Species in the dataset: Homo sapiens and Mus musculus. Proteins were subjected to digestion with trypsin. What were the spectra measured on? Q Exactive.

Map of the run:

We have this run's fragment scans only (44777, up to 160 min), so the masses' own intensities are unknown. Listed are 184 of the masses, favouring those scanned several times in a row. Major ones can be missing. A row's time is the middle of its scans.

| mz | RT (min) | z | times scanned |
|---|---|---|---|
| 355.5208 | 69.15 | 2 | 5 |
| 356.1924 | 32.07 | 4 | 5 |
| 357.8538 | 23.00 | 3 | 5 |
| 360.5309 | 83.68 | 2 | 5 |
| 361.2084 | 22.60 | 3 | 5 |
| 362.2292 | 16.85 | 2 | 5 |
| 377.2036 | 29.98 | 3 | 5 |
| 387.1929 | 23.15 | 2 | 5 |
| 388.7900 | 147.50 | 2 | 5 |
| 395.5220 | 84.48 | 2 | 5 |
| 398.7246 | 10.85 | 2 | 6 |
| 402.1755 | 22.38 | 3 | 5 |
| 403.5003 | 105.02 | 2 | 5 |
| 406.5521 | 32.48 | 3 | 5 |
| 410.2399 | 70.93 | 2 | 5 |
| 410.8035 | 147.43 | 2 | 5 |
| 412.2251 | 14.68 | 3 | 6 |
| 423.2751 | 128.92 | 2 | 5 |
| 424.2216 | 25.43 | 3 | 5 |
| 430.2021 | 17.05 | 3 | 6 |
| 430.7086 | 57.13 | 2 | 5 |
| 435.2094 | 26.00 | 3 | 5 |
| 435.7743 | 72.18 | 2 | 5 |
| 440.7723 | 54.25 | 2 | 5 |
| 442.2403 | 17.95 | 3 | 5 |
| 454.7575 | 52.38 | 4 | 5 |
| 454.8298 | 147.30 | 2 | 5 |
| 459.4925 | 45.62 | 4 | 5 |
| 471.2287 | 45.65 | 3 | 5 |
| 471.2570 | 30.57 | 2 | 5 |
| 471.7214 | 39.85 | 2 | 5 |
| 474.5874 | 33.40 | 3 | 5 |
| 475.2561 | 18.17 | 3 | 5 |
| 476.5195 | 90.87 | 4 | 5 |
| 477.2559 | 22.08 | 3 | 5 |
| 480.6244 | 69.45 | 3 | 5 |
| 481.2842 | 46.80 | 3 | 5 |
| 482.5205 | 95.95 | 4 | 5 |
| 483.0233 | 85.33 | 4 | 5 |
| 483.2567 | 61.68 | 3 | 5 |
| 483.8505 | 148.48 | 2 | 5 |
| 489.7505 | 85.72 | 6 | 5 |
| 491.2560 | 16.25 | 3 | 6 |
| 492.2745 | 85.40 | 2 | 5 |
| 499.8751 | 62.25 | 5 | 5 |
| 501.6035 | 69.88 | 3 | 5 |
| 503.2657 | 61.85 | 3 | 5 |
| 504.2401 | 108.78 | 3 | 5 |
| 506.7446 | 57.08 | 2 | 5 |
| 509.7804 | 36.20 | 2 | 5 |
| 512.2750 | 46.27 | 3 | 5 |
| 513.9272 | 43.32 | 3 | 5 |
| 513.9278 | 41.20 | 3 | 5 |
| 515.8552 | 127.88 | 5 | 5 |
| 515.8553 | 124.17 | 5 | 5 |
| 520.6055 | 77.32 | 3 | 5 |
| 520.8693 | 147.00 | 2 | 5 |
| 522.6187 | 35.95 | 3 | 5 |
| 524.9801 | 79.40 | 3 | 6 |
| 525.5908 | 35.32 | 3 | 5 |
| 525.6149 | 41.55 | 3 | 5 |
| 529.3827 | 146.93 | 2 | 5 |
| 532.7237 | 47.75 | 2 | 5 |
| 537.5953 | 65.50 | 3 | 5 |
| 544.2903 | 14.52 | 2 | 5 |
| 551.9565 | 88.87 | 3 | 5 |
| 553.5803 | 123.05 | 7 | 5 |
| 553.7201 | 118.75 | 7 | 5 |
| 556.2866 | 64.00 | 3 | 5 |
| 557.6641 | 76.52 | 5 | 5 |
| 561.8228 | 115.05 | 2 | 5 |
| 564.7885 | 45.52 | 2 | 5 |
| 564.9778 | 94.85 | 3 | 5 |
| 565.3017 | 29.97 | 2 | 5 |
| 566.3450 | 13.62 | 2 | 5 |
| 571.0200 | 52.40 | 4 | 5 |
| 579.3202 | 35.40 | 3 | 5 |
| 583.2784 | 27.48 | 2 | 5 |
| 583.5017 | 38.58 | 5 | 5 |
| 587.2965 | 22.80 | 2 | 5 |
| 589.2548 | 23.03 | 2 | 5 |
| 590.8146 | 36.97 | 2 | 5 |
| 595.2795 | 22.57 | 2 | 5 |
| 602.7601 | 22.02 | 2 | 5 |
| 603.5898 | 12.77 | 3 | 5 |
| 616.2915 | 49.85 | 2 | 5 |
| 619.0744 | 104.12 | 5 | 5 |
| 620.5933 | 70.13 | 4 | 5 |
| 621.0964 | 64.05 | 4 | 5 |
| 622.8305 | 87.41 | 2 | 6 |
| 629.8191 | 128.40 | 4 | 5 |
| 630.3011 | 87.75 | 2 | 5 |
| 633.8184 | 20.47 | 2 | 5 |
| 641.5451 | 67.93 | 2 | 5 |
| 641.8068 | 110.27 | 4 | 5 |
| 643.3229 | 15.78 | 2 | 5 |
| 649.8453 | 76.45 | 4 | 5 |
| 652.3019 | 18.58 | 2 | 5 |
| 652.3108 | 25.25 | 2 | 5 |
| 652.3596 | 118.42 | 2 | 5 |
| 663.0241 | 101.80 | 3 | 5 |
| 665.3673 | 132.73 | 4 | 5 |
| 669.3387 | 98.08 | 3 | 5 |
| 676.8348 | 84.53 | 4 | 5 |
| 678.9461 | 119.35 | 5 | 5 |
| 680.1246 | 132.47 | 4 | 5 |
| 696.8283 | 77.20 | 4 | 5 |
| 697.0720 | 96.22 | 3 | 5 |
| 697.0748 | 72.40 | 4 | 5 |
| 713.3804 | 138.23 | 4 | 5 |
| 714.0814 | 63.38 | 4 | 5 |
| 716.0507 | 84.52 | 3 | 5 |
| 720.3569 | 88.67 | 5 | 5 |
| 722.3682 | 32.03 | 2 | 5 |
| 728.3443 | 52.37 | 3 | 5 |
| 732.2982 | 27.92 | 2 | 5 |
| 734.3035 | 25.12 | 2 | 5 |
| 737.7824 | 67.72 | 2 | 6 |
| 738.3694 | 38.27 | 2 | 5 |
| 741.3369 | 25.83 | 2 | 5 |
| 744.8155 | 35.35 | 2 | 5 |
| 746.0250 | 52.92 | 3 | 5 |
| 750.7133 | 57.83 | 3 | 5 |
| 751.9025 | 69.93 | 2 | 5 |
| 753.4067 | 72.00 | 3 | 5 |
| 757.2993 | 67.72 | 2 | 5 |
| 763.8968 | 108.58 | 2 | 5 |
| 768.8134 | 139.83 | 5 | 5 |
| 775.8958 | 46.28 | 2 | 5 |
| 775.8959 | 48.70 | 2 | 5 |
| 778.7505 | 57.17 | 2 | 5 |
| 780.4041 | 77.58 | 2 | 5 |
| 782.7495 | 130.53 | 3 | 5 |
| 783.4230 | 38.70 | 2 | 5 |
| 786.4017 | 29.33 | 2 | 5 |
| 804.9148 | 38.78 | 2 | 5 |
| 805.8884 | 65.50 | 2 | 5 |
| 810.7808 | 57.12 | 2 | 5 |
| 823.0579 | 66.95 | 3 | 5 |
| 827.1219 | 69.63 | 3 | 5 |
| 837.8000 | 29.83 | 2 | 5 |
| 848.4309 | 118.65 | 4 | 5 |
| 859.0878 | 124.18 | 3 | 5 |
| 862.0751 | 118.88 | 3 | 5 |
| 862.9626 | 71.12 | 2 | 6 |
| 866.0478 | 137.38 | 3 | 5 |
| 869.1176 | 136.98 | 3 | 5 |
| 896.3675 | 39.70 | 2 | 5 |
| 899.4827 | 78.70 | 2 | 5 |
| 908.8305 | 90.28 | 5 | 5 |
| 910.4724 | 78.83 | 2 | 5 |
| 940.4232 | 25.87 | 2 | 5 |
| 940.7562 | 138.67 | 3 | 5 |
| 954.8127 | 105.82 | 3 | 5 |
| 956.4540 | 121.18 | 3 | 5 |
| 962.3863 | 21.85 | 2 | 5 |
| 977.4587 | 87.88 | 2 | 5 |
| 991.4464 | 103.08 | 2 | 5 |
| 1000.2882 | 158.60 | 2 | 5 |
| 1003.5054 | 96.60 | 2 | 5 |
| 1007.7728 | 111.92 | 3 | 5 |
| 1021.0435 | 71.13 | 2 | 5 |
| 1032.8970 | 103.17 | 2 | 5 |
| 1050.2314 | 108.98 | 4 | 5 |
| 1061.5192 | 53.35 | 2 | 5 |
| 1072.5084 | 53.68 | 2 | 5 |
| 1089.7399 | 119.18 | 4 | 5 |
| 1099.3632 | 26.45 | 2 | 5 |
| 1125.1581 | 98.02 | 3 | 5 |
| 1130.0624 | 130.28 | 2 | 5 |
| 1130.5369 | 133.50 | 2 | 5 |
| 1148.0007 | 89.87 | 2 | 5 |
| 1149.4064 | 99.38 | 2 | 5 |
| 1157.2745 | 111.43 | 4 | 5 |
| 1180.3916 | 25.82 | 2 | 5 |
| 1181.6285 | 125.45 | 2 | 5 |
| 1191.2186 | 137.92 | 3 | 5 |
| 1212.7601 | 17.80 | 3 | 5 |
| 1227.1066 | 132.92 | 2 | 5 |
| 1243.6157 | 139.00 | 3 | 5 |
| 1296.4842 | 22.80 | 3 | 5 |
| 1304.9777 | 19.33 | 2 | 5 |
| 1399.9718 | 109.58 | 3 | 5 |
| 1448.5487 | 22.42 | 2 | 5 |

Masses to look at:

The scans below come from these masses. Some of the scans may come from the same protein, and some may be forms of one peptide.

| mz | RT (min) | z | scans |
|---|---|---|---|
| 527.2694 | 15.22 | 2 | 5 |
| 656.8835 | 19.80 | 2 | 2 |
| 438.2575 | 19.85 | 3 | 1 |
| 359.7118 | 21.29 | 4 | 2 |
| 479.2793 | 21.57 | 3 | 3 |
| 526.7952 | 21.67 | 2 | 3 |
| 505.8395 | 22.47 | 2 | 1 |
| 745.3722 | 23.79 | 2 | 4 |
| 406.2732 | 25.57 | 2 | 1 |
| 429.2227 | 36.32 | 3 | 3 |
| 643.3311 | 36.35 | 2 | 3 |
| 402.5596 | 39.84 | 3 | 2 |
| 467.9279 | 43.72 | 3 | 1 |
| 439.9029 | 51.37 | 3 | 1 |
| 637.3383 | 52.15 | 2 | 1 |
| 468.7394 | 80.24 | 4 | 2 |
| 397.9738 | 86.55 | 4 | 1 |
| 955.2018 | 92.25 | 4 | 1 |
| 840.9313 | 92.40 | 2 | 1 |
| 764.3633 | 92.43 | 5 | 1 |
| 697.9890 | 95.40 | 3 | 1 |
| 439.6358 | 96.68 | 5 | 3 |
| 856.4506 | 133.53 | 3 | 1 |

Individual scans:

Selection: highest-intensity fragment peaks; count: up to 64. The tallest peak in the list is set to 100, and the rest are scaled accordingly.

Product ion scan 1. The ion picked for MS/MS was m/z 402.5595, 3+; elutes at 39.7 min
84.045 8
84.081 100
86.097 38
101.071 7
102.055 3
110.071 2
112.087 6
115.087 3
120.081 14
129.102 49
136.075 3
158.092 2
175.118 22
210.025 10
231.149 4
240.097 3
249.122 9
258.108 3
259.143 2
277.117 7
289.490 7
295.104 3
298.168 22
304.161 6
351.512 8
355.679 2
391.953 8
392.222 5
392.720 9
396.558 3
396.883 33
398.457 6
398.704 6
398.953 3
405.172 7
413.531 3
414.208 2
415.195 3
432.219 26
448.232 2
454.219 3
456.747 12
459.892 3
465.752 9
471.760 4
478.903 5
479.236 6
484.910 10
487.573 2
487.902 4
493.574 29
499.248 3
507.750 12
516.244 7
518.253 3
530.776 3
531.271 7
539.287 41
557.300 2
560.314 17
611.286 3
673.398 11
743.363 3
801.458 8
Top candidate: KFEQLKQER (0.99)
Protein: Polyadenylate-binding protein 4 (PABPC4, Q13310, Homo sapiens)
Identified fragments: 84.045 [immonium E-H2O] | 84.081 [immonium K-NH3] | 86.097 [immonium L/I] | 101.071 [immonium Q] | 102.055 [immonium E] | 112.087 [immonium R-NH3] | 120.081 [immonium F] | 158.092 [y1-NH3] | 175.118 [y1] | 240.097 [EQ-H2O internal] | 249.122 [FE-CO internal] | 258.108 [EQ internal] | 259.143 [b2-NH3] | 277.117 [FE internal] | 304.161 [y2] | 392.222 [y6-H2O++] | 392.720 [y6-NH3++] | 396.558 [parent-H2O+++] | 396.883 [parent-NH3+++] | 414.208 [y3-H2O] | 415.195 [y3-NH3] | 432.219 [y3] | 456.747 [y7-H2O++] | 465.752 [y7++] | 516.244 [b4-NH3] | 530.776 [y8-NH3++] | 539.287 [y8++] | 560.314 [y4] | 673.398 [y5] | 801.458 [y6]

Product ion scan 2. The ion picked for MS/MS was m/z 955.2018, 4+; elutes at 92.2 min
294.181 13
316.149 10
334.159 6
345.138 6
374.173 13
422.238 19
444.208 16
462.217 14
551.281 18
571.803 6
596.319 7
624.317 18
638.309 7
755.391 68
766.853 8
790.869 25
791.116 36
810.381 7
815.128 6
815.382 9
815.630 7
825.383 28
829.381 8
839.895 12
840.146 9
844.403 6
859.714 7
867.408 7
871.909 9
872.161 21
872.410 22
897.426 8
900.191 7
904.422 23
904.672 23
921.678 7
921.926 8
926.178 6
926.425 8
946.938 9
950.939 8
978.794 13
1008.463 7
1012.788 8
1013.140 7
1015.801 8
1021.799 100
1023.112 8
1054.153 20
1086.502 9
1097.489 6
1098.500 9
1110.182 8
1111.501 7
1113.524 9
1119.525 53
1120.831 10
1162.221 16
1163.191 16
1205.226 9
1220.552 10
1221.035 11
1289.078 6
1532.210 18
Top candidate: LMELHGEGSSSGKATGDETGAKVERADGYEPPVQESV (0.90)
Protein: Small ribosomal subunit protein eS1 (RPS3A, P61247, Homo sapiens)
Identified fragments: 294.181 [PPV internal] | 316.149 [y3-H2O] | 334.159 [y3] | 345.138 [QES internal] | 374.173 [b3] | 422.238 [PPVQ internal] | 444.208 [y4-H2O] | 462.217 [y4] | 551.281 [PPVQE internal] | 596.319 [a5] | 624.317 [b5] | 638.309 [PPVQES internal] | 755.391 [y7] | 810.381 [b7] | 829.381 [b17++] | 867.408 [b8] | 897.426 [y26+++] | 950.939 [parent-NH3++++] | 978.794 [b29+++] | 1008.463 [b21++] | 1021.799 [b30+++] | 1054.153 [b31+++] | 1086.502 [b32+++] | 1113.524 [b23-NH3++] | 1119.525 [b33+++] | 1162.221 [b34+++] | 1205.226 [b35+++] | 1532.210 [b30++]

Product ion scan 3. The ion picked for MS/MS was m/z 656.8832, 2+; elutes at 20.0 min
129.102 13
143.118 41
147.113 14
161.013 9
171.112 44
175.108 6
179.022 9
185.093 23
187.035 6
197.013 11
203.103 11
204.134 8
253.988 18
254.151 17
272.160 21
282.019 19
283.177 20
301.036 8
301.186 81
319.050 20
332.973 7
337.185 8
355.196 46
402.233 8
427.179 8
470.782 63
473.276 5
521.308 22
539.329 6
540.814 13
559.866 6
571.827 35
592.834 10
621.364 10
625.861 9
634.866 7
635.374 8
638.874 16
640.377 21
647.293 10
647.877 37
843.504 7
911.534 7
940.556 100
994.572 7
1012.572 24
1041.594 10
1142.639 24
Top candidate: AVTTPGKKGATPGK (0.99)
Protein: Nucleolin (NCL, P19338, Homo sapiens)
Identified fragments: 129.102 [y1-H2O] | 143.118 [a2] | 147.113 [y1] | 171.112 [b2] | 175.108 [TT-CO internal] | 185.093 [TT-H2O internal] | 203.103 [TT internal] | 204.134 [y2] | 254.151 [b3-H2O] | 272.160 [b3] | 283.177 [y3-H2O] | 301.186 [y3] | 355.196 [b4-H2O] | 402.233 [y4] | 470.782 [y10++] | 473.276 [y5] | 521.308 [y11++] | 539.329 [PGKKGA internal] | 571.827 [y12++] | 621.364 [y13++] | 640.377 [y7-H2O] | 647.877 [parent-H2O++] | 843.504 [y9] | 911.534 [b10] | 940.556 [y10] | 994.572 [b11-H2O] | 1012.572 [b11] | 1041.594 [y11] | 1142.639 [y12]

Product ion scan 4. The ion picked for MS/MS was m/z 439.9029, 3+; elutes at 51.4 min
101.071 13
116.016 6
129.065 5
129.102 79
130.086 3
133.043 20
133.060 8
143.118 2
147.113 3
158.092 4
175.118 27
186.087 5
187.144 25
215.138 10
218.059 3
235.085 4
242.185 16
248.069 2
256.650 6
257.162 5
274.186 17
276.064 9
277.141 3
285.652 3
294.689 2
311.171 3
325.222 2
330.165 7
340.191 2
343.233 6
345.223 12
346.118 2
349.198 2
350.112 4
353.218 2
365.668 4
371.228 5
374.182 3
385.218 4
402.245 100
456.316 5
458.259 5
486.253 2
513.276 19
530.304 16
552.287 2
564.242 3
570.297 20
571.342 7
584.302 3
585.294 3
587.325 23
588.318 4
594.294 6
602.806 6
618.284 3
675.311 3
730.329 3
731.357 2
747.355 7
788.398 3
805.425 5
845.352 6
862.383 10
Top candidate: LKTLDC[Carbamidomethyl]GQGAVR (0.99)
Protein: WD repeat domain-containing protein 83 (WDR83, Q9BRX9, Homo sapiens)
Identified fragments: 101.071 [immonium Q] | 129.065 [GA internal] | 133.043 [immonium C(cam)] | 158.092 [y1-NH3] | 175.118 [y1] | 186.087 [GQ internal] | 187.144 [TL-CO internal] | 215.138 [TL internal] | 218.059 [C[Carbamidomethyl]G internal] | 242.185 [b2] | 248.069 [DC[Carbamidomethyl]-CO internal] | 257.162 [y2-NH3] | 274.186 [y2] | 276.064 [DC[Carbamidomethyl] internal] | 285.652 [y6-NH3++] | 325.222 [b3-H2O] | 330.165 [TLD internal] | 343.233 [b3] | 345.223 [y3] | 346.118 [C[Carbamidomethyl]GQ internal] | 365.668 [y7-NH3++] | 374.182 [y7++] | 385.218 [y4-NH3] | 402.245 [y4] | 456.316 [b4] | 458.259 [KTLD internal] | 513.276 [y5-NH3] | 530.304 [y5] | 570.297 [y6-NH3] | 571.342 [b5] | 587.325 [y6] | 594.294 [y11-NH3++] | 602.806 [y11++] | 730.329 [y7-NH3] | 747.355 [y7] | 788.398 [b7] | 845.352 [y8-NH3] | 862.383 [y8]

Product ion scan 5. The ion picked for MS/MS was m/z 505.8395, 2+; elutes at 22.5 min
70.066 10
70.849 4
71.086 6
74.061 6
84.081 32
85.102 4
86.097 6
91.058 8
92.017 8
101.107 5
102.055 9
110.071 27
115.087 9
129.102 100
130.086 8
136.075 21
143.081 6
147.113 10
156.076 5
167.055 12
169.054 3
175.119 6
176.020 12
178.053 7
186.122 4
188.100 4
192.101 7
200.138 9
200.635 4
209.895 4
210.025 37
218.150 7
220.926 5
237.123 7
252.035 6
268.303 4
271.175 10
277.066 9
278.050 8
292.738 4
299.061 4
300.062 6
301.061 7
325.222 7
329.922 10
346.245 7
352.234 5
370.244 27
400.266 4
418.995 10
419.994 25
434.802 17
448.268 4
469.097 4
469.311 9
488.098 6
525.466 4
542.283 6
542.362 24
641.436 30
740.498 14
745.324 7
Top candidate: AAKVVPVKAK (0.99)
Protein: Nucleolin (NCL, P19338, Homo sapiens)
Identified fragments: 70.066 [immonium P] | 84.081 [immonium K-NH3] | 101.107 [immonium K] | 115.087 [a2] | 129.102 [y1-H2O] | 130.086 [y1-NH3] | 143.081 [b2] | 147.113 [y1] | 200.138 [y2-H2O] | 218.150 [y2] | 271.175 [b3] | 325.222 [PVK internal] | 346.245 [y3] | 352.234 [b4-H2O] | 370.244 [b4] | 434.802 [y8++] | 469.311 [b5] | 542.362 [y5] | 641.436 [y6] | 740.498 [y7]

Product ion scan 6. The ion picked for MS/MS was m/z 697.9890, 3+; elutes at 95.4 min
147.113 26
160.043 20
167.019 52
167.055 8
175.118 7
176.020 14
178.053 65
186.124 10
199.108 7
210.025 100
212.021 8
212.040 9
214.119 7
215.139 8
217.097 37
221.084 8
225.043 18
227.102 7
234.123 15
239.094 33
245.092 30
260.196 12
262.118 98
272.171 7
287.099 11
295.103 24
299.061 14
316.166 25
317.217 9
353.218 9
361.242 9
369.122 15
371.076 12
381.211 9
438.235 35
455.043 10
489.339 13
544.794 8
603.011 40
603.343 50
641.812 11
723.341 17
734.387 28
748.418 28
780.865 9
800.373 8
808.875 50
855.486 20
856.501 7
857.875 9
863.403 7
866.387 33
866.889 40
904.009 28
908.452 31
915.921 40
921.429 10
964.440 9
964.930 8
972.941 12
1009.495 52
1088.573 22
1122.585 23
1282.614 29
Top candidate: FNVDGNYC[Carbamidomethyl]LTC[Carbamidomethyl]GSDKTLK (0.99)
Protein: WD repeat domain-containing protein 83 (WDR83, Q9BRX9, Homo sapiens)
Identified fragments: 147.113 [y1] | 234.123 [a2] | 245.092 [b2-NH3] | 260.196 [y2] | 262.118 [b2] | 287.099 [DGN internal] | 361.242 [y3] | 489.339 [y4] | 641.812 [y11++] | 723.341 [y12++] | 748.418 [y7] | 808.875 [y14++] | 857.875 [y15-NH3++] | 866.387 [y15++] | 866.889 [y15++ isotope] | 908.452 [y8] | 915.921 [y16++] | 964.440 [y17-NH3++] | 972.941 [y17++] | 1009.495 [y9] | 1122.585 [y10] | 1282.614 [y11]

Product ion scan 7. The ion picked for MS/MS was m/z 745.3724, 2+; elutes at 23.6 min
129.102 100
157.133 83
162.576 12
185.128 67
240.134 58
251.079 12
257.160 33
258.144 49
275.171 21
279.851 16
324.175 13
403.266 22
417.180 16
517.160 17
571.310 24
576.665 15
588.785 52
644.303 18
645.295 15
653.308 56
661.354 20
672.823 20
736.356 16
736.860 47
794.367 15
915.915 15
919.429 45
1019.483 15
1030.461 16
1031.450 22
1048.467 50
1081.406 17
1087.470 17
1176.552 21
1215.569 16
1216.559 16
Top candidate: ALEKEEEEEKQK (0.99)
Protein: Pre-mRNA-processing factor 40 homolog A (PRPF40A, O75400, Homo sapiens)
Identified fragments: 129.102 [y1-H2O] | 157.133 [a2] | 185.128 [b2] | 257.160 [y2-H2O] | 258.144 [y2-NH3] | 275.171 [y2] | 403.266 [y3] | 571.310 [b5] | 588.785 [y9++] | 644.303 [y10-H2O++] | 653.308 [y10++] | 661.354 [y5] | 736.356 [parent-H2O++] | 736.860 [parent-NH3++] | 919.429 [y7] | 1030.461 [y8-H2O] | 1031.450 [y8-NH3] | 1048.467 [y8] | 1087.470 [b9] | 1176.552 [y9] | 1215.569 [b10]

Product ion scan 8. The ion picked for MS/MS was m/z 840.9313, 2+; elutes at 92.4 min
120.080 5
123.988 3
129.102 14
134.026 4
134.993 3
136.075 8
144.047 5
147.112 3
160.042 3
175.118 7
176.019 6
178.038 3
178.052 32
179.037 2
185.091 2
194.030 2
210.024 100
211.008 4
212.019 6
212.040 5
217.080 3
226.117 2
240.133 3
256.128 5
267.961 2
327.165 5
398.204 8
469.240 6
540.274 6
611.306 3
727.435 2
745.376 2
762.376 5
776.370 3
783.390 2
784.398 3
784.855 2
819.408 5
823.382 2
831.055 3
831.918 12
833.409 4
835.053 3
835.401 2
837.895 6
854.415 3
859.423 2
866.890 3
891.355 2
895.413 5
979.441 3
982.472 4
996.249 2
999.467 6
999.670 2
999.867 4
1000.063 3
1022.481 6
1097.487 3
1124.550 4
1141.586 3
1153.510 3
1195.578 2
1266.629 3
Top candidate: no peptide assigned

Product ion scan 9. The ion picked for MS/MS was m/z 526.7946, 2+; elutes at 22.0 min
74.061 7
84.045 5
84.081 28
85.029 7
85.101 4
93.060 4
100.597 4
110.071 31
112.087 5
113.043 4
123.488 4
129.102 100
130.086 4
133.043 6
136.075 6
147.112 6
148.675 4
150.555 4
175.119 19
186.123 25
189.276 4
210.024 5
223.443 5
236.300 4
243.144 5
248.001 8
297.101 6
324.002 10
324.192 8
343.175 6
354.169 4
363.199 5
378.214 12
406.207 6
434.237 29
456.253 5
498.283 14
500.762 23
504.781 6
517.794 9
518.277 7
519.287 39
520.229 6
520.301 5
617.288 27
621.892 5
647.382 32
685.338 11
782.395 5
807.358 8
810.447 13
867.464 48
Top candidate: GKGYKGVTSR (0.99)
Protein: Large ribosomal subunit protein uL3 (RPL3, P39023, Homo sapiens)
Identified fragments: 74.061 [immonium T] | 84.081 [immonium K-NH3] | 112.087 [immonium R-NH3] | 136.075 [immonium Y] | 175.119 [y1] | 186.123 [b2] | 243.144 [b3] | 324.192 [y6++] | 363.199 [y3] | 378.214 [a4] | 406.207 [b4] | 434.237 [y8++] | 498.283 [y9++] | 517.794 [parent-H2O++] | 518.277 [parent-NH3++] | 519.287 [y5] | 647.382 [y6] | 810.447 [y7] | 867.464 [y8]

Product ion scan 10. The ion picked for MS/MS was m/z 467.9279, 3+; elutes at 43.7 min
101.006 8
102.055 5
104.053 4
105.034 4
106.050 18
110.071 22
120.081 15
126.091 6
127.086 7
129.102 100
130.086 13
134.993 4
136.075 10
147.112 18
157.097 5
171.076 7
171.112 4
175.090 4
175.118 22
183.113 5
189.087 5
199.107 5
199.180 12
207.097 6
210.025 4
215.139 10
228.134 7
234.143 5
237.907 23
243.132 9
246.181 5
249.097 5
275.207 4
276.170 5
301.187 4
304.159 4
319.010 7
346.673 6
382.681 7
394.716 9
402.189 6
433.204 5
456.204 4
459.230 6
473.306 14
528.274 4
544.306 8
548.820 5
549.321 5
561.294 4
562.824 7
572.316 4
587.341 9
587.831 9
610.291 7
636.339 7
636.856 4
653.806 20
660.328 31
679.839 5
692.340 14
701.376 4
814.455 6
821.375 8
Top candidate: KEAAQKVGAVAAATS (0.90)
Protein: Polyadenylate-binding protein 4 (PABPC4, Q13310, Homo sapiens)
Identified fragments: 102.055 [immonium E] | 106.050 [y1] | 189.087 [y2-H2O] | 207.097 [y2] | 301.187 [a3] | 528.274 [b5] | 562.824 [b12++]

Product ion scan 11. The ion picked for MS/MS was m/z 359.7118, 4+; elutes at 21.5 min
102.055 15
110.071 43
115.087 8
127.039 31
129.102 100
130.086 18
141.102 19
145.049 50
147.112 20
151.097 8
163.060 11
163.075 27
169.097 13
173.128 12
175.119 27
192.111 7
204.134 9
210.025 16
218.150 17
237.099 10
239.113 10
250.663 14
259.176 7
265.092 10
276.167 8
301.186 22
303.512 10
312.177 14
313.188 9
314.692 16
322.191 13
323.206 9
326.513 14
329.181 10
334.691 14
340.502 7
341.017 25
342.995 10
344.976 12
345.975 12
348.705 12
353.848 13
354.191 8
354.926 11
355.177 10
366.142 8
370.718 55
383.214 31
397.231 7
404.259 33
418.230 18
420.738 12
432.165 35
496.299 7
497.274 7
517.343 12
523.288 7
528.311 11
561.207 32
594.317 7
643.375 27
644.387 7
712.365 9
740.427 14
Top candidate: AKKEAPAPPKAEAK (0.99)
Protein: Large ribosomal subunit protein uL23 (RPL23A, P62750, Homo sapiens)
Identified fragments: 102.055 [immonium E] | 129.102 [y1-H2O] | 130.086 [y1-NH3] | 147.112 [y1] | 218.150 [y2] | 303.512 [y9+++] | 313.188 [b6++] | 322.191 [y6++] | 323.206 [PPK internal] | 329.181 [y3-H2O] | 348.705 [b7++] | 370.718 [y7++] | 397.231 [b8++] | 418.230 [y4] | 497.274 [PKAEA internal] | 523.288 [PPKAE internal] | 528.311 [b5] | 643.375 [y6] | 740.427 [y7]
Probably co-isolated: RC[Carbamidomethyl]DELTRK, 3+, precursor 359.85. Ions: 404.259 [y3] | 432.165 [b3] | 517.343 [y4] | 561.207 [b4]

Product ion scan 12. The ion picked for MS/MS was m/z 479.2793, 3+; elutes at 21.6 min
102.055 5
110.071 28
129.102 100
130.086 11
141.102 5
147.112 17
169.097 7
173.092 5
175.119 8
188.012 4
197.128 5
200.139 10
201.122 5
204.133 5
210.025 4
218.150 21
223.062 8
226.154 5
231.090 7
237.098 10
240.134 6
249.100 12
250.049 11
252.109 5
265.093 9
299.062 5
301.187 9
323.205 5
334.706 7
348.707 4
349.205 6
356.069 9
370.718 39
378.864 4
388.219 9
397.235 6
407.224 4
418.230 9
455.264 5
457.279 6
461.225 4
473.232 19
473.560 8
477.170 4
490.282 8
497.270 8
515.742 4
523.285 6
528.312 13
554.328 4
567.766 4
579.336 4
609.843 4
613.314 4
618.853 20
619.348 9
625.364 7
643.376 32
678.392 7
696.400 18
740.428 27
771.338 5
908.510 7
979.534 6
Same neutral mass as scan 11, in a different charge state and at about the same time. Shared peaks include scan 11's b7++, b8++, y1, y2, y4, y6, y7 and y7++.
Top candidate: AKKEAPAPPKAEAK (0.99)
Protein: Large ribosomal subunit protein uL23 (RPL23A, P62750, Homo sapiens)
Identified fragments: 102.055 [immonium E] | 129.102 [y1-H2O] | 130.086 [y1-NH3] | 141.102 [AP-CO internal] | 147.112 [y1] | 169.097 [AP internal] | 200.139 [b2] | 201.122 [y2-NH3] | 218.150 [y2] | 226.154 [PK internal] | 240.134 [APA internal] | 323.205 [PPK internal] | 348.707 [b7++] | 370.718 [y7++] | 388.219 [b8-H2O++] | 397.235 [b8++] | 418.230 [y4] | 457.279 [b4] | 490.282 [y10++] | 497.270 [PKAEA internal] | 523.285 [PPKAE internal] | 528.312 [b5] | 609.843 [b12++] | 618.853 [y12++] | 625.364 [b6] | 643.376 [y6] | 678.392 [b7-H2O] | 696.400 [b7] | 740.428 [y7] | 908.510 [y9]

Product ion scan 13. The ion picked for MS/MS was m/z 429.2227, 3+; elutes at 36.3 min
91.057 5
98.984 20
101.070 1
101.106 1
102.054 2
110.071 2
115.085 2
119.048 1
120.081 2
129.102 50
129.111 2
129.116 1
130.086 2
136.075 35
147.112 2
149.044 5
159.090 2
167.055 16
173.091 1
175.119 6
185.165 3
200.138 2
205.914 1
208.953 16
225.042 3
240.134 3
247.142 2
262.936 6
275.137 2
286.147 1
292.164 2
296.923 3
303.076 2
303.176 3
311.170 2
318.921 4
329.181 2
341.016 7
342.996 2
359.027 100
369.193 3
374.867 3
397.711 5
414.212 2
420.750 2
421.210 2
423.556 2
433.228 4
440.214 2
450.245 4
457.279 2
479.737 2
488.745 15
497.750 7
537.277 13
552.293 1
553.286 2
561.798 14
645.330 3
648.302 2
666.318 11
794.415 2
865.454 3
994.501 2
Top candidate: YKEAKESFQR (0.99)
Protein: Pre-mRNA-processing factor 40 homolog A (PRPF40A, O75400, Homo sapiens)
Identified fragments: 101.070 [immonium Q] | 101.106 [immonium K] | 102.054 [immonium E] | 120.081 [immonium F] | 136.075 [immonium Y] | 175.119 [y1] | 275.137 [b2-NH3] | 286.147 [y2-NH3] | 292.164 [b2] | 303.176 [y2] | 311.170 [KEA-H2O internal] | 329.181 [KEA internal] | 374.867 [y9+++] | 397.711 [y6++] | 421.210 [b3] | 433.228 [y7++] | 450.245 [y3] | 457.279 [KEAK internal] | 488.745 [y8-H2O++] | 497.750 [y8++] | 537.277 [y4] | 553.286 [y9-NH3++] | 561.798 [y9++] | 648.302 [y5-H2O] | 666.318 [y5] | 794.415 [y6] | 865.454 [y7] | 994.501 [y8]

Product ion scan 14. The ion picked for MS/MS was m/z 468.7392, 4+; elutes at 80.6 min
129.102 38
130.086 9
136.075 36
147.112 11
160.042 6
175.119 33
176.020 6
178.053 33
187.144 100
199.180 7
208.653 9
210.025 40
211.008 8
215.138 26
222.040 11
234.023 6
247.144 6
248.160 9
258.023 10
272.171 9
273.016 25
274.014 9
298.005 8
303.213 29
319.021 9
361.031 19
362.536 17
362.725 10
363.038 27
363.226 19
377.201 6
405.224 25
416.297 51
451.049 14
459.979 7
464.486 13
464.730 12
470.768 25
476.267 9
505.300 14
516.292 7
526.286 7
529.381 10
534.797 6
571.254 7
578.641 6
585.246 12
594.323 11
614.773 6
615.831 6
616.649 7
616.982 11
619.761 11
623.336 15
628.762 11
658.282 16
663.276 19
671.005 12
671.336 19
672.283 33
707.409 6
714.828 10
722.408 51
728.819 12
Top candidate: DRENYDRGYSSLLKR (0.90)
Protein: Probable ATP-dependent RNA helicase DDX5 (DDX5, P17844, Homo sapiens)
Identified fragments: 136.075 [immonium Y] | 175.119 [y1] | 208.653 [y3++] | 303.213 [y2] | 416.297 [y3] | 464.486 [parent-NH3++++] | 529.381 [y4] | 585.246 [b9++] | 619.761 [b10-H2O++] | 628.762 [b10++] | 663.276 [b11-H2O++] | 672.283 [b11++] | 728.819 [b12++]
Probably co-isolated: TIVFVETK, 2+, precursor 468.77. Ions: 147.112 [y1] | 215.138 [b2] | 248.160 [y2] | 377.201 [y3] | 476.267 [y4] | 623.336 [y5] | 722.408 [y6]

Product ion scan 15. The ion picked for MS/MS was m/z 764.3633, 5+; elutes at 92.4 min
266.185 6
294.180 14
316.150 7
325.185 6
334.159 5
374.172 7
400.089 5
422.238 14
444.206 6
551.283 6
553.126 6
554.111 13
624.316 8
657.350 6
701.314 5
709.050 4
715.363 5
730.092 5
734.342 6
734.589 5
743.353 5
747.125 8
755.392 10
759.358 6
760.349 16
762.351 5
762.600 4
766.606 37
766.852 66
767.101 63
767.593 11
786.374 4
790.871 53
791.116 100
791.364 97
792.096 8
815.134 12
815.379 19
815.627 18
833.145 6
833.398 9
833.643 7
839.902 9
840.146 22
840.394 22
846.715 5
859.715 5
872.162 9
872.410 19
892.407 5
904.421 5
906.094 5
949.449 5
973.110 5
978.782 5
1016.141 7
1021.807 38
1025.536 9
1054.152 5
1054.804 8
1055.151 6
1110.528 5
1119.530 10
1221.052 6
The same neutral mass as scan 2, at another charge and at about the same time. Recurring here: that scan's b3, b5, b29+++, b30+++, b31+++, b33+++, y3 and y7.
Top candidate: LMELHGEGSSSGKATGDETGAKVERADGYEPPVQESV (0.90)
Protein: Small ribosomal subunit protein eS1 (RPS3A, P61247, Homo sapiens)
Identified fragments: 294.180 [PPV internal] | 316.150 [y3-H2O] | 325.185 [PVQ internal] | 334.159 [y3] | 374.172 [b3] | 422.238 [PPVQ internal] | 444.206 [y4-H2O] | 551.283 [PPVQE internal] | 624.316 [b5] | 734.342 [b15-H2O++] | 743.353 [b15++] | 755.392 [y7] | 759.358 [y21+++] | 791.364 [b24+++] | 978.782 [b29+++] | 1021.807 [b30+++] | 1054.152 [b31+++] | 1119.530 [b33+++]

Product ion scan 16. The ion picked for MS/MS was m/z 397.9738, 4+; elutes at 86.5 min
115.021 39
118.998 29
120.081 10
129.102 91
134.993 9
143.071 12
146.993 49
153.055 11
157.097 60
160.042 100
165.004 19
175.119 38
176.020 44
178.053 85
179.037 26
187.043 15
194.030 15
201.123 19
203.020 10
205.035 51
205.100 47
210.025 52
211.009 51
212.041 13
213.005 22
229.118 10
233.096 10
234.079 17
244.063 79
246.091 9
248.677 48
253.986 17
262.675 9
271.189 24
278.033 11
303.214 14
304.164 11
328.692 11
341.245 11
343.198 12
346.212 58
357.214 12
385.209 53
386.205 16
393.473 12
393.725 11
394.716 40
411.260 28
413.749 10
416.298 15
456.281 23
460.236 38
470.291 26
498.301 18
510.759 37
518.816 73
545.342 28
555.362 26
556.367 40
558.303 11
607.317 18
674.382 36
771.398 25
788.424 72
Top candidate: VKDLLTMNEELKR (0.99)
Protein: Transcription initiation factor TFIID subunit 13 (TAF13, Q15543, Homo sapiens)
Identified fragments: 175.119 [y1] | 303.214 [y2] | 328.692 [y5-H2O++] | 343.198 [b3] | 357.214 [KDL internal] | 386.205 [y6-NH3++] | 393.473 [parent-H2O++++] | 393.725 [parent-H2O++++ isotope] | 394.716 [y6++] | 416.298 [y3] | 456.281 [b4] | 460.236 [y7++] | 510.759 [y8++] | 545.342 [y4] | 558.303 [y9-H2O++] | 674.382 [y5] | 771.398 [y6-NH3] | 788.424 [y6]

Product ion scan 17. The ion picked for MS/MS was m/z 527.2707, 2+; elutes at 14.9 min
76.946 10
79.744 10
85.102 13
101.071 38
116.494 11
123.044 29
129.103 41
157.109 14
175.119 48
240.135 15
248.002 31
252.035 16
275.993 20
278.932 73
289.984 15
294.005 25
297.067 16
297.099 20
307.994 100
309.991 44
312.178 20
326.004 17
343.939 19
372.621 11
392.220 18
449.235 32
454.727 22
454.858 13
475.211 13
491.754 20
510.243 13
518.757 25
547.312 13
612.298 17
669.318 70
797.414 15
Top candidate: AGQKGYHHR (0.99)
Protein: Large ribosomal subunit protein uL3 (RPL3, P39023, Homo sapiens) (or a close relative)
Identified fragments: 101.071 [a2] | 157.109 [y1-H2O] | 175.119 [y1] | 312.178 [y2] | 449.235 [y3] | 454.727 [y7-NH3++] | 491.754 [y8++] | 518.757 [parent-NH3++] | 612.298 [y4] | 669.318 [y5] | 797.414 [y6]

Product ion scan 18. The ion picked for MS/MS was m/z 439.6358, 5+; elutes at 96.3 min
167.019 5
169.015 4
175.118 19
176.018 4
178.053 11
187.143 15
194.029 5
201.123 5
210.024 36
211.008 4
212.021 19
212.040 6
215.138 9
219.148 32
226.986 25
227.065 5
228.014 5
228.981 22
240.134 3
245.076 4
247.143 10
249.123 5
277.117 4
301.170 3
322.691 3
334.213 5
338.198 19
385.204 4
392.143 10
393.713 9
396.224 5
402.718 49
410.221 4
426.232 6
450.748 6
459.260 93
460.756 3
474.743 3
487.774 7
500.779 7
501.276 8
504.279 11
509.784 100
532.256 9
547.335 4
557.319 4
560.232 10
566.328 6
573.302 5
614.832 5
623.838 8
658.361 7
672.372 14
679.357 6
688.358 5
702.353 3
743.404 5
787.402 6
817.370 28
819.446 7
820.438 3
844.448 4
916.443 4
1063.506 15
Top candidate: FVKEPAFEDITLESERKR (0.99)
Protein: Pre-mRNA-processing factor 40 homolog A (PRPF40A, O75400, Homo sapiens)
Identified fragments: 175.118 [y1] | 187.143 [IT-CO internal] | 215.138 [IT internal] | 219.148 [a2] | 227.065 [ED-H2O internal] | 245.076 [ED internal] | 247.143 [b2] | 249.123 [FE-CO internal] | 277.117 [FE internal] | 301.170 [b5++] | 338.198 [y5++] | 392.143 [FED internal] | 393.713 [y6-H2O++] | 402.718 [y6++] | 410.221 [b7++] | 426.232 [KEPA internal] | 450.748 [y7-NH3++] | 459.260 [y7++] | 474.743 [b8++] | 500.779 [y8-H2O++] | 501.276 [y8-NH3++] | 504.279 [b4] | 509.784 [y8++] | 532.256 [b9++] | 557.319 [y9-H2O++] | 560.232 [PAFED internal] | 566.328 [y9++] | 614.832 [y10-H2O++] | 623.838 [y10++] | 658.361 [y5-NH3] | 672.372 [b6] | 679.357 [y11-H2O++] | 688.358 [y11++] | 787.402 [y6-NH3] | 1063.506 [b9]

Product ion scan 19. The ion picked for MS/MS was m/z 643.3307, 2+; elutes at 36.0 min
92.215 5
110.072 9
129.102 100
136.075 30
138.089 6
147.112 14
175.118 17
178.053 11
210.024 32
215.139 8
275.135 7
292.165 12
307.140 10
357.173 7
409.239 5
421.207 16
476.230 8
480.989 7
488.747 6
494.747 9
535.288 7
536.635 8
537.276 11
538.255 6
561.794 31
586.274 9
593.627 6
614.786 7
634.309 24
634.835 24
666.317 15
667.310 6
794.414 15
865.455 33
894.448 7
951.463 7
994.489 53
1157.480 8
The same neutral mass as scan 13, in a different charge state and at about the same time. Shared peaks include that scan's b3, y1, y4, y5, y6, y7, y8 and y9++.
Top candidate: YKEAKESFQR (0.99)
Protein: Pre-mRNA-processing factor 40 homolog A (PRPF40A, O75400, Homo sapiens)
Identified fragments: 136.075 [immonium Y] | 175.118 [y1] | 275.135 [b2-NH3] | 292.165 [b2] | 421.207 [b3] | 488.747 [y8-H2O++] | 537.276 [y4] | 561.794 [y9++] | 666.317 [y5] | 794.414 [y6] | 865.455 [y7] | 994.489 [y8]

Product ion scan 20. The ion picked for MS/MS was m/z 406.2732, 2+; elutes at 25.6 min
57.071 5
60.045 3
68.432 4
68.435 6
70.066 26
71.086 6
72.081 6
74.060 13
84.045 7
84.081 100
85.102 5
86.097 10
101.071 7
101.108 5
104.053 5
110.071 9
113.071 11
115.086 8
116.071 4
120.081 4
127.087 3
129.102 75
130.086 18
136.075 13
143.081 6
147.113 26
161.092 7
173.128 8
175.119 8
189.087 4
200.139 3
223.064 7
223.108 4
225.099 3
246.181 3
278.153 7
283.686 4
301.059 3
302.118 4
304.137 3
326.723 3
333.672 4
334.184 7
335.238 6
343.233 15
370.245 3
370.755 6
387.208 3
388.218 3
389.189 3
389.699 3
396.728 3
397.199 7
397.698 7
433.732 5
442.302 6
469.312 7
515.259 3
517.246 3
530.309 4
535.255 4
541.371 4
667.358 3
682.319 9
Against scan 5, the neutral mass is about 199.13 Da lighter. The peaks in common include that scan's b2, b4, b5 and y1. Shifted by that mass, divided by the ion's charge: scan 5's y5 to 343.233 (y3 here), y6 to 442.302 (y4 here), y7 to 541.371 (y5 here), y8++ to 335.238 (y6++ here).
Top candidate: AAKVVPVK (0.99)
Protein: Nucleolin (NCL, P19338, Homo sapiens)
Identified fragments: 70.066 [immonium P] | 72.081 [immonium V] | 84.081 [immonium K-NH3] | 101.108 [immonium K] | 115.086 [a2] | 129.102 [y1-H2O] | 130.086 [y1-NH3] | 143.081 [b2] | 147.113 [y1] | 246.181 [y2] | 283.686 [b6++] | 326.723 [y6-NH3++] | 335.238 [y6++] | 343.233 [y3] | 370.245 [b4] | 370.755 [y7++] | 442.302 [y4] | 469.312 [b5] | 541.371 [y5]

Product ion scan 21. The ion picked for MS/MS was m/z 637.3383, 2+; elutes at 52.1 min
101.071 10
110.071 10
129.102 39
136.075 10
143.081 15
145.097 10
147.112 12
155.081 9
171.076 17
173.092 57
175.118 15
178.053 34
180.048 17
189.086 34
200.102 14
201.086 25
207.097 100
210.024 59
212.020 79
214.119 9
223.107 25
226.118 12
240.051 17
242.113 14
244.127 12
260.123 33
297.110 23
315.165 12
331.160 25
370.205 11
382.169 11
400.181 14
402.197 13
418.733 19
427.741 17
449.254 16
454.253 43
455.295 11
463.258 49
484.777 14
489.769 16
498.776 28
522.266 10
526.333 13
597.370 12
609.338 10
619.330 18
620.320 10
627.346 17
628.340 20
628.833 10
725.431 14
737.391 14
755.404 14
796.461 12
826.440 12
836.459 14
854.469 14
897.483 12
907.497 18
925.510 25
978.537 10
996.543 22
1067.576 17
Against scan 10, the neutral mass is about 128.10 Da lighter. Recurring here: scan 10's y2. Shifted by that mass, divided by the ion's charge: that scan's b5 to 400.181 (b4 here), b12++ to 498.776 (b11++ here).
Top candidate: EAAQKVGAVAAATS (0.99)
Protein: Polyadenylate-binding protein 4 (PABPC4, Q13310, Homo sapiens)
Identified fragments: 101.071 [immonium Q] | 143.081 [AA internal] | 173.092 [a2] | 189.086 [y2-H2O] | 200.102 [AQ internal] | 201.086 [b2] | 207.097 [y2] | 214.119 [AAA internal] | 244.127 [a3] | 260.123 [y3-H2O] | 315.165 [AAAT internal] | 331.160 [y4-H2O] | 382.169 [b4-H2O] | 400.181 [b4] | 402.197 [y5-H2O] | 418.733 [b9-H2O++] | 427.741 [b9++] | 454.253 [b10-H2O++] | 463.258 [b10++] | 489.769 [b11-H2O++] | 498.776 [b11++] | 609.338 [b6-H2O] | 627.346 [b6] | 628.340 [parent-H2O++] | 628.833 [parent-NH3++] | 737.391 [b8-H2O] | 755.404 [b8] | 836.459 [b9-H2O] | 854.469 [b9] | 907.497 [b10-H2O] | 925.510 [b10] | 978.537 [b11-H2O] | 996.543 [b11] | 1067.576 [b12]

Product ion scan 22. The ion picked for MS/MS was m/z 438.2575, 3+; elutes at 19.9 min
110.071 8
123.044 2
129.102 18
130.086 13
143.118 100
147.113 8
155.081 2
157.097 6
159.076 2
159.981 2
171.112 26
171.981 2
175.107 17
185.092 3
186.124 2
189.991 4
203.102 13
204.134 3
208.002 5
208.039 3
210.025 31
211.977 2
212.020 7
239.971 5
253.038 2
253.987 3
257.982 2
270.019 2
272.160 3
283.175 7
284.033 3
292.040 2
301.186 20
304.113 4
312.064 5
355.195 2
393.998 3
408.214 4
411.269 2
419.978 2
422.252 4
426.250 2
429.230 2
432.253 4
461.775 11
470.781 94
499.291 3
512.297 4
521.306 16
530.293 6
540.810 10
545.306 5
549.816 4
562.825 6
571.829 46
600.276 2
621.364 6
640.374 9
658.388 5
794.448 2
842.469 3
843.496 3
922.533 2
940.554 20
The same neutral mass as scan 3, at another charge and at about the same time. Recurring here: that scan's y2, y3, y9, y10, y10++, y11++, y12++ and y13++.
Top candidate: AVTTPGKKGATPGK (0.99)
Protein: Nucleolin (NCL, P19338, Homo sapiens)
Identified fragments: 129.102 [y1-H2O] | 130.086 [y1-NH3] | 143.118 [a2] | 147.113 [y1] | 155.081 [PG internal] | 171.112 [b2] | 175.107 [TT-CO internal] | 185.092 [TT-H2O internal] | 186.124 [y2-H2O] | 203.102 [TT internal] | 204.134 [y2] | 272.160 [b3] | 283.175 [y3-H2O] | 301.186 [y3] | 355.195 [b4-H2O] | 411.269 [PGKK internal] | 422.252 [y9++] | 432.253 [parent-H2O+++] | 461.775 [y10-H2O++] | 470.781 [y10++] | 512.297 [y11-H2O++] | 521.306 [y11++] | 530.293 [y6] | 562.825 [y12-H2O++] | 571.829 [y12++] | 621.364 [y13++] | 640.374 [y7-H2O] | 658.388 [y7] | 843.496 [y9] | 940.554 [y10]

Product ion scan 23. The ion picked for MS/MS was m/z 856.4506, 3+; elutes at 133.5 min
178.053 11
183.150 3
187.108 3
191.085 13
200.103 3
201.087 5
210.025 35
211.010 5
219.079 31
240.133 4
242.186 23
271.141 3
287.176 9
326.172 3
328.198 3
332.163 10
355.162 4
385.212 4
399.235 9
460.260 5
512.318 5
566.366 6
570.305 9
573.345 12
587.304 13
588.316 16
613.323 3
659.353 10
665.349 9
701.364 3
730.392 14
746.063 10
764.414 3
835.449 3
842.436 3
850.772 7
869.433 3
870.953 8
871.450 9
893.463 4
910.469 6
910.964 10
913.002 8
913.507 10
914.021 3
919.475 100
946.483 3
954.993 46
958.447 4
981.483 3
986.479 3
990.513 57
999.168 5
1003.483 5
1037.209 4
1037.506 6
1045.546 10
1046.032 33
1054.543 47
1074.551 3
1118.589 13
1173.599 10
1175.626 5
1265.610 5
Top candidate: SMLKQAAPPIELDAVWEDIRER (0.99)
Protein: Pre-mRNA-processing factor 40 homolog A (PRPF40A, O75400, Homo sapiens)
Identified fragments: 191.085 [a2] | 200.103 [QA internal] | 219.079 [b2] | 240.133 [AAP internal] | 242.186 [LK internal] | 271.141 [QAA internal] | 287.176 [y4++] | 328.198 [KQA internal] | 332.163 [b3] | 399.235 [IRE internal] | 460.260 [b4] | 570.305 [b5-H2O] | 573.345 [y4] | 587.304 [y9++] | 588.316 [b5] | 659.353 [b6] | 665.349 [PPIELD internal] | 701.364 [y11++] | 730.392 [b7] | 746.063 [y19+++] | 850.772 [parent-NH3+++] | 870.953 [y14++] | 871.450 [y14++ isotope] | 910.469 [y15-H2O++] | 910.964 [y15-NH3++] | 919.475 [y15++] | 946.483 [y16-NH3++] | 954.993 [y16++] | 990.513 [y17++] | 1046.032 [b19-NH3++] | 1054.543 [b19++] | 1118.589 [y19++] | 1173.599 [y9]

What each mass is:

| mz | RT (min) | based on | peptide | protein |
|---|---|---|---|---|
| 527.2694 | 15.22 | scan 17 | AGQKGYHHR | RPL3 (or a close relative) |
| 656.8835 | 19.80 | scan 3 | AVTTPGKKGATPGK | NCL |
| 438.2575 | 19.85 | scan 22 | AVTTPGKKGATPGK | NCL |
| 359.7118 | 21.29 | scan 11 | AKKEAPAPPKAEAK | RPL23A |
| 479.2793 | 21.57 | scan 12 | AKKEAPAPPKAEAK | RPL23A |
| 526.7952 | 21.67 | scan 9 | GKGYKGVTSR | RPL3 |
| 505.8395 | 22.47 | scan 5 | AAKVVPVKAK | NCL |
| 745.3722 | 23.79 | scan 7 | ALEKEEEEEKQK | PRPF40A |
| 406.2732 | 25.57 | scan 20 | AAKVVPVK | NCL |
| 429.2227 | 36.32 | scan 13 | YKEAKESFQR | PRPF40A |
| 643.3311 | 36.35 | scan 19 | YKEAKESFQR | PRPF40A |
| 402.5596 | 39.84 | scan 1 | KFEQLKQER | PABPC4 |
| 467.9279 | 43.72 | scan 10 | KEAAQKVGAVAAATS | PABPC4 |
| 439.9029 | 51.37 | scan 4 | LKTLDC[Carbamidomethyl]GQGAVR | WDR83 |
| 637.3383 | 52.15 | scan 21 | EAAQKVGAVAAATS | PABPC4 |
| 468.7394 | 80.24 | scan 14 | DRENYDRGYSSLLKR | DDX5 |
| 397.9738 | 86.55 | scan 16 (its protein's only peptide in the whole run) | VKDLLTMNEELKR | TAF13 (rests on one peptide) |
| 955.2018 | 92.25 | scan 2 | LMELHGEGSSSGKATGDETGAKVERADGYEPPVQESV | RPS3A |
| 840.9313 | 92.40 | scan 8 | unknown | - |
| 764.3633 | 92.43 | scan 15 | LMELHGEGSSSGKATGDETGAKVERADGYEPPVQESV | RPS3A |
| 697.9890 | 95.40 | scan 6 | FNVDGNYC[Carbamidomethyl]LTC[Carbamidomethyl]GSDKTLK | WDR83 |
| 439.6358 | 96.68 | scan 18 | FVKEPAFEDITLESERKR | PRPF40A |
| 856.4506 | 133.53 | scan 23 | SMLKQAAPPIELDAVWEDIRER | PRPF40A |

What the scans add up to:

- Scans 1, 10 and 21: 3 peptides of Polyadenylate-binding protein 4 (PABPC4, Q13310, Homo sapiens). These scans cover residues 279-287 and 630-644 of its 644 residues.
- Scans 3, 5, 20 and 22: 3 peptides of Nucleolin (NCL, P19338, Homo sapiens). These scans cover residues 103-116 and 221-230 of its 710 residues.
- Scans 4 and 6: 2 peptides of WD repeat domain-containing protein 83 (WDR83, Q9BRX9, Homo sapiens). These scans cover residues 18-29 and 33-50 of its 315 residues.
- Scans 7, 13, 18, 19 and 23: 4 peptides of Pre-mRNA-processing factor 40 homolog A (PRPF40A, O75400, Homo sapiens). These scans cover residues 460-469, 587-598 and 752-791 of its 957 residues.
- Scans 9 and 17: 2 peptides of Large ribosomal subunit protein uL3 (RPL3, P39023, Homo sapiens). These scans cover residues 225-234 and 269-277 of its 403 residues. 1 of the peptides could also come from a close relative.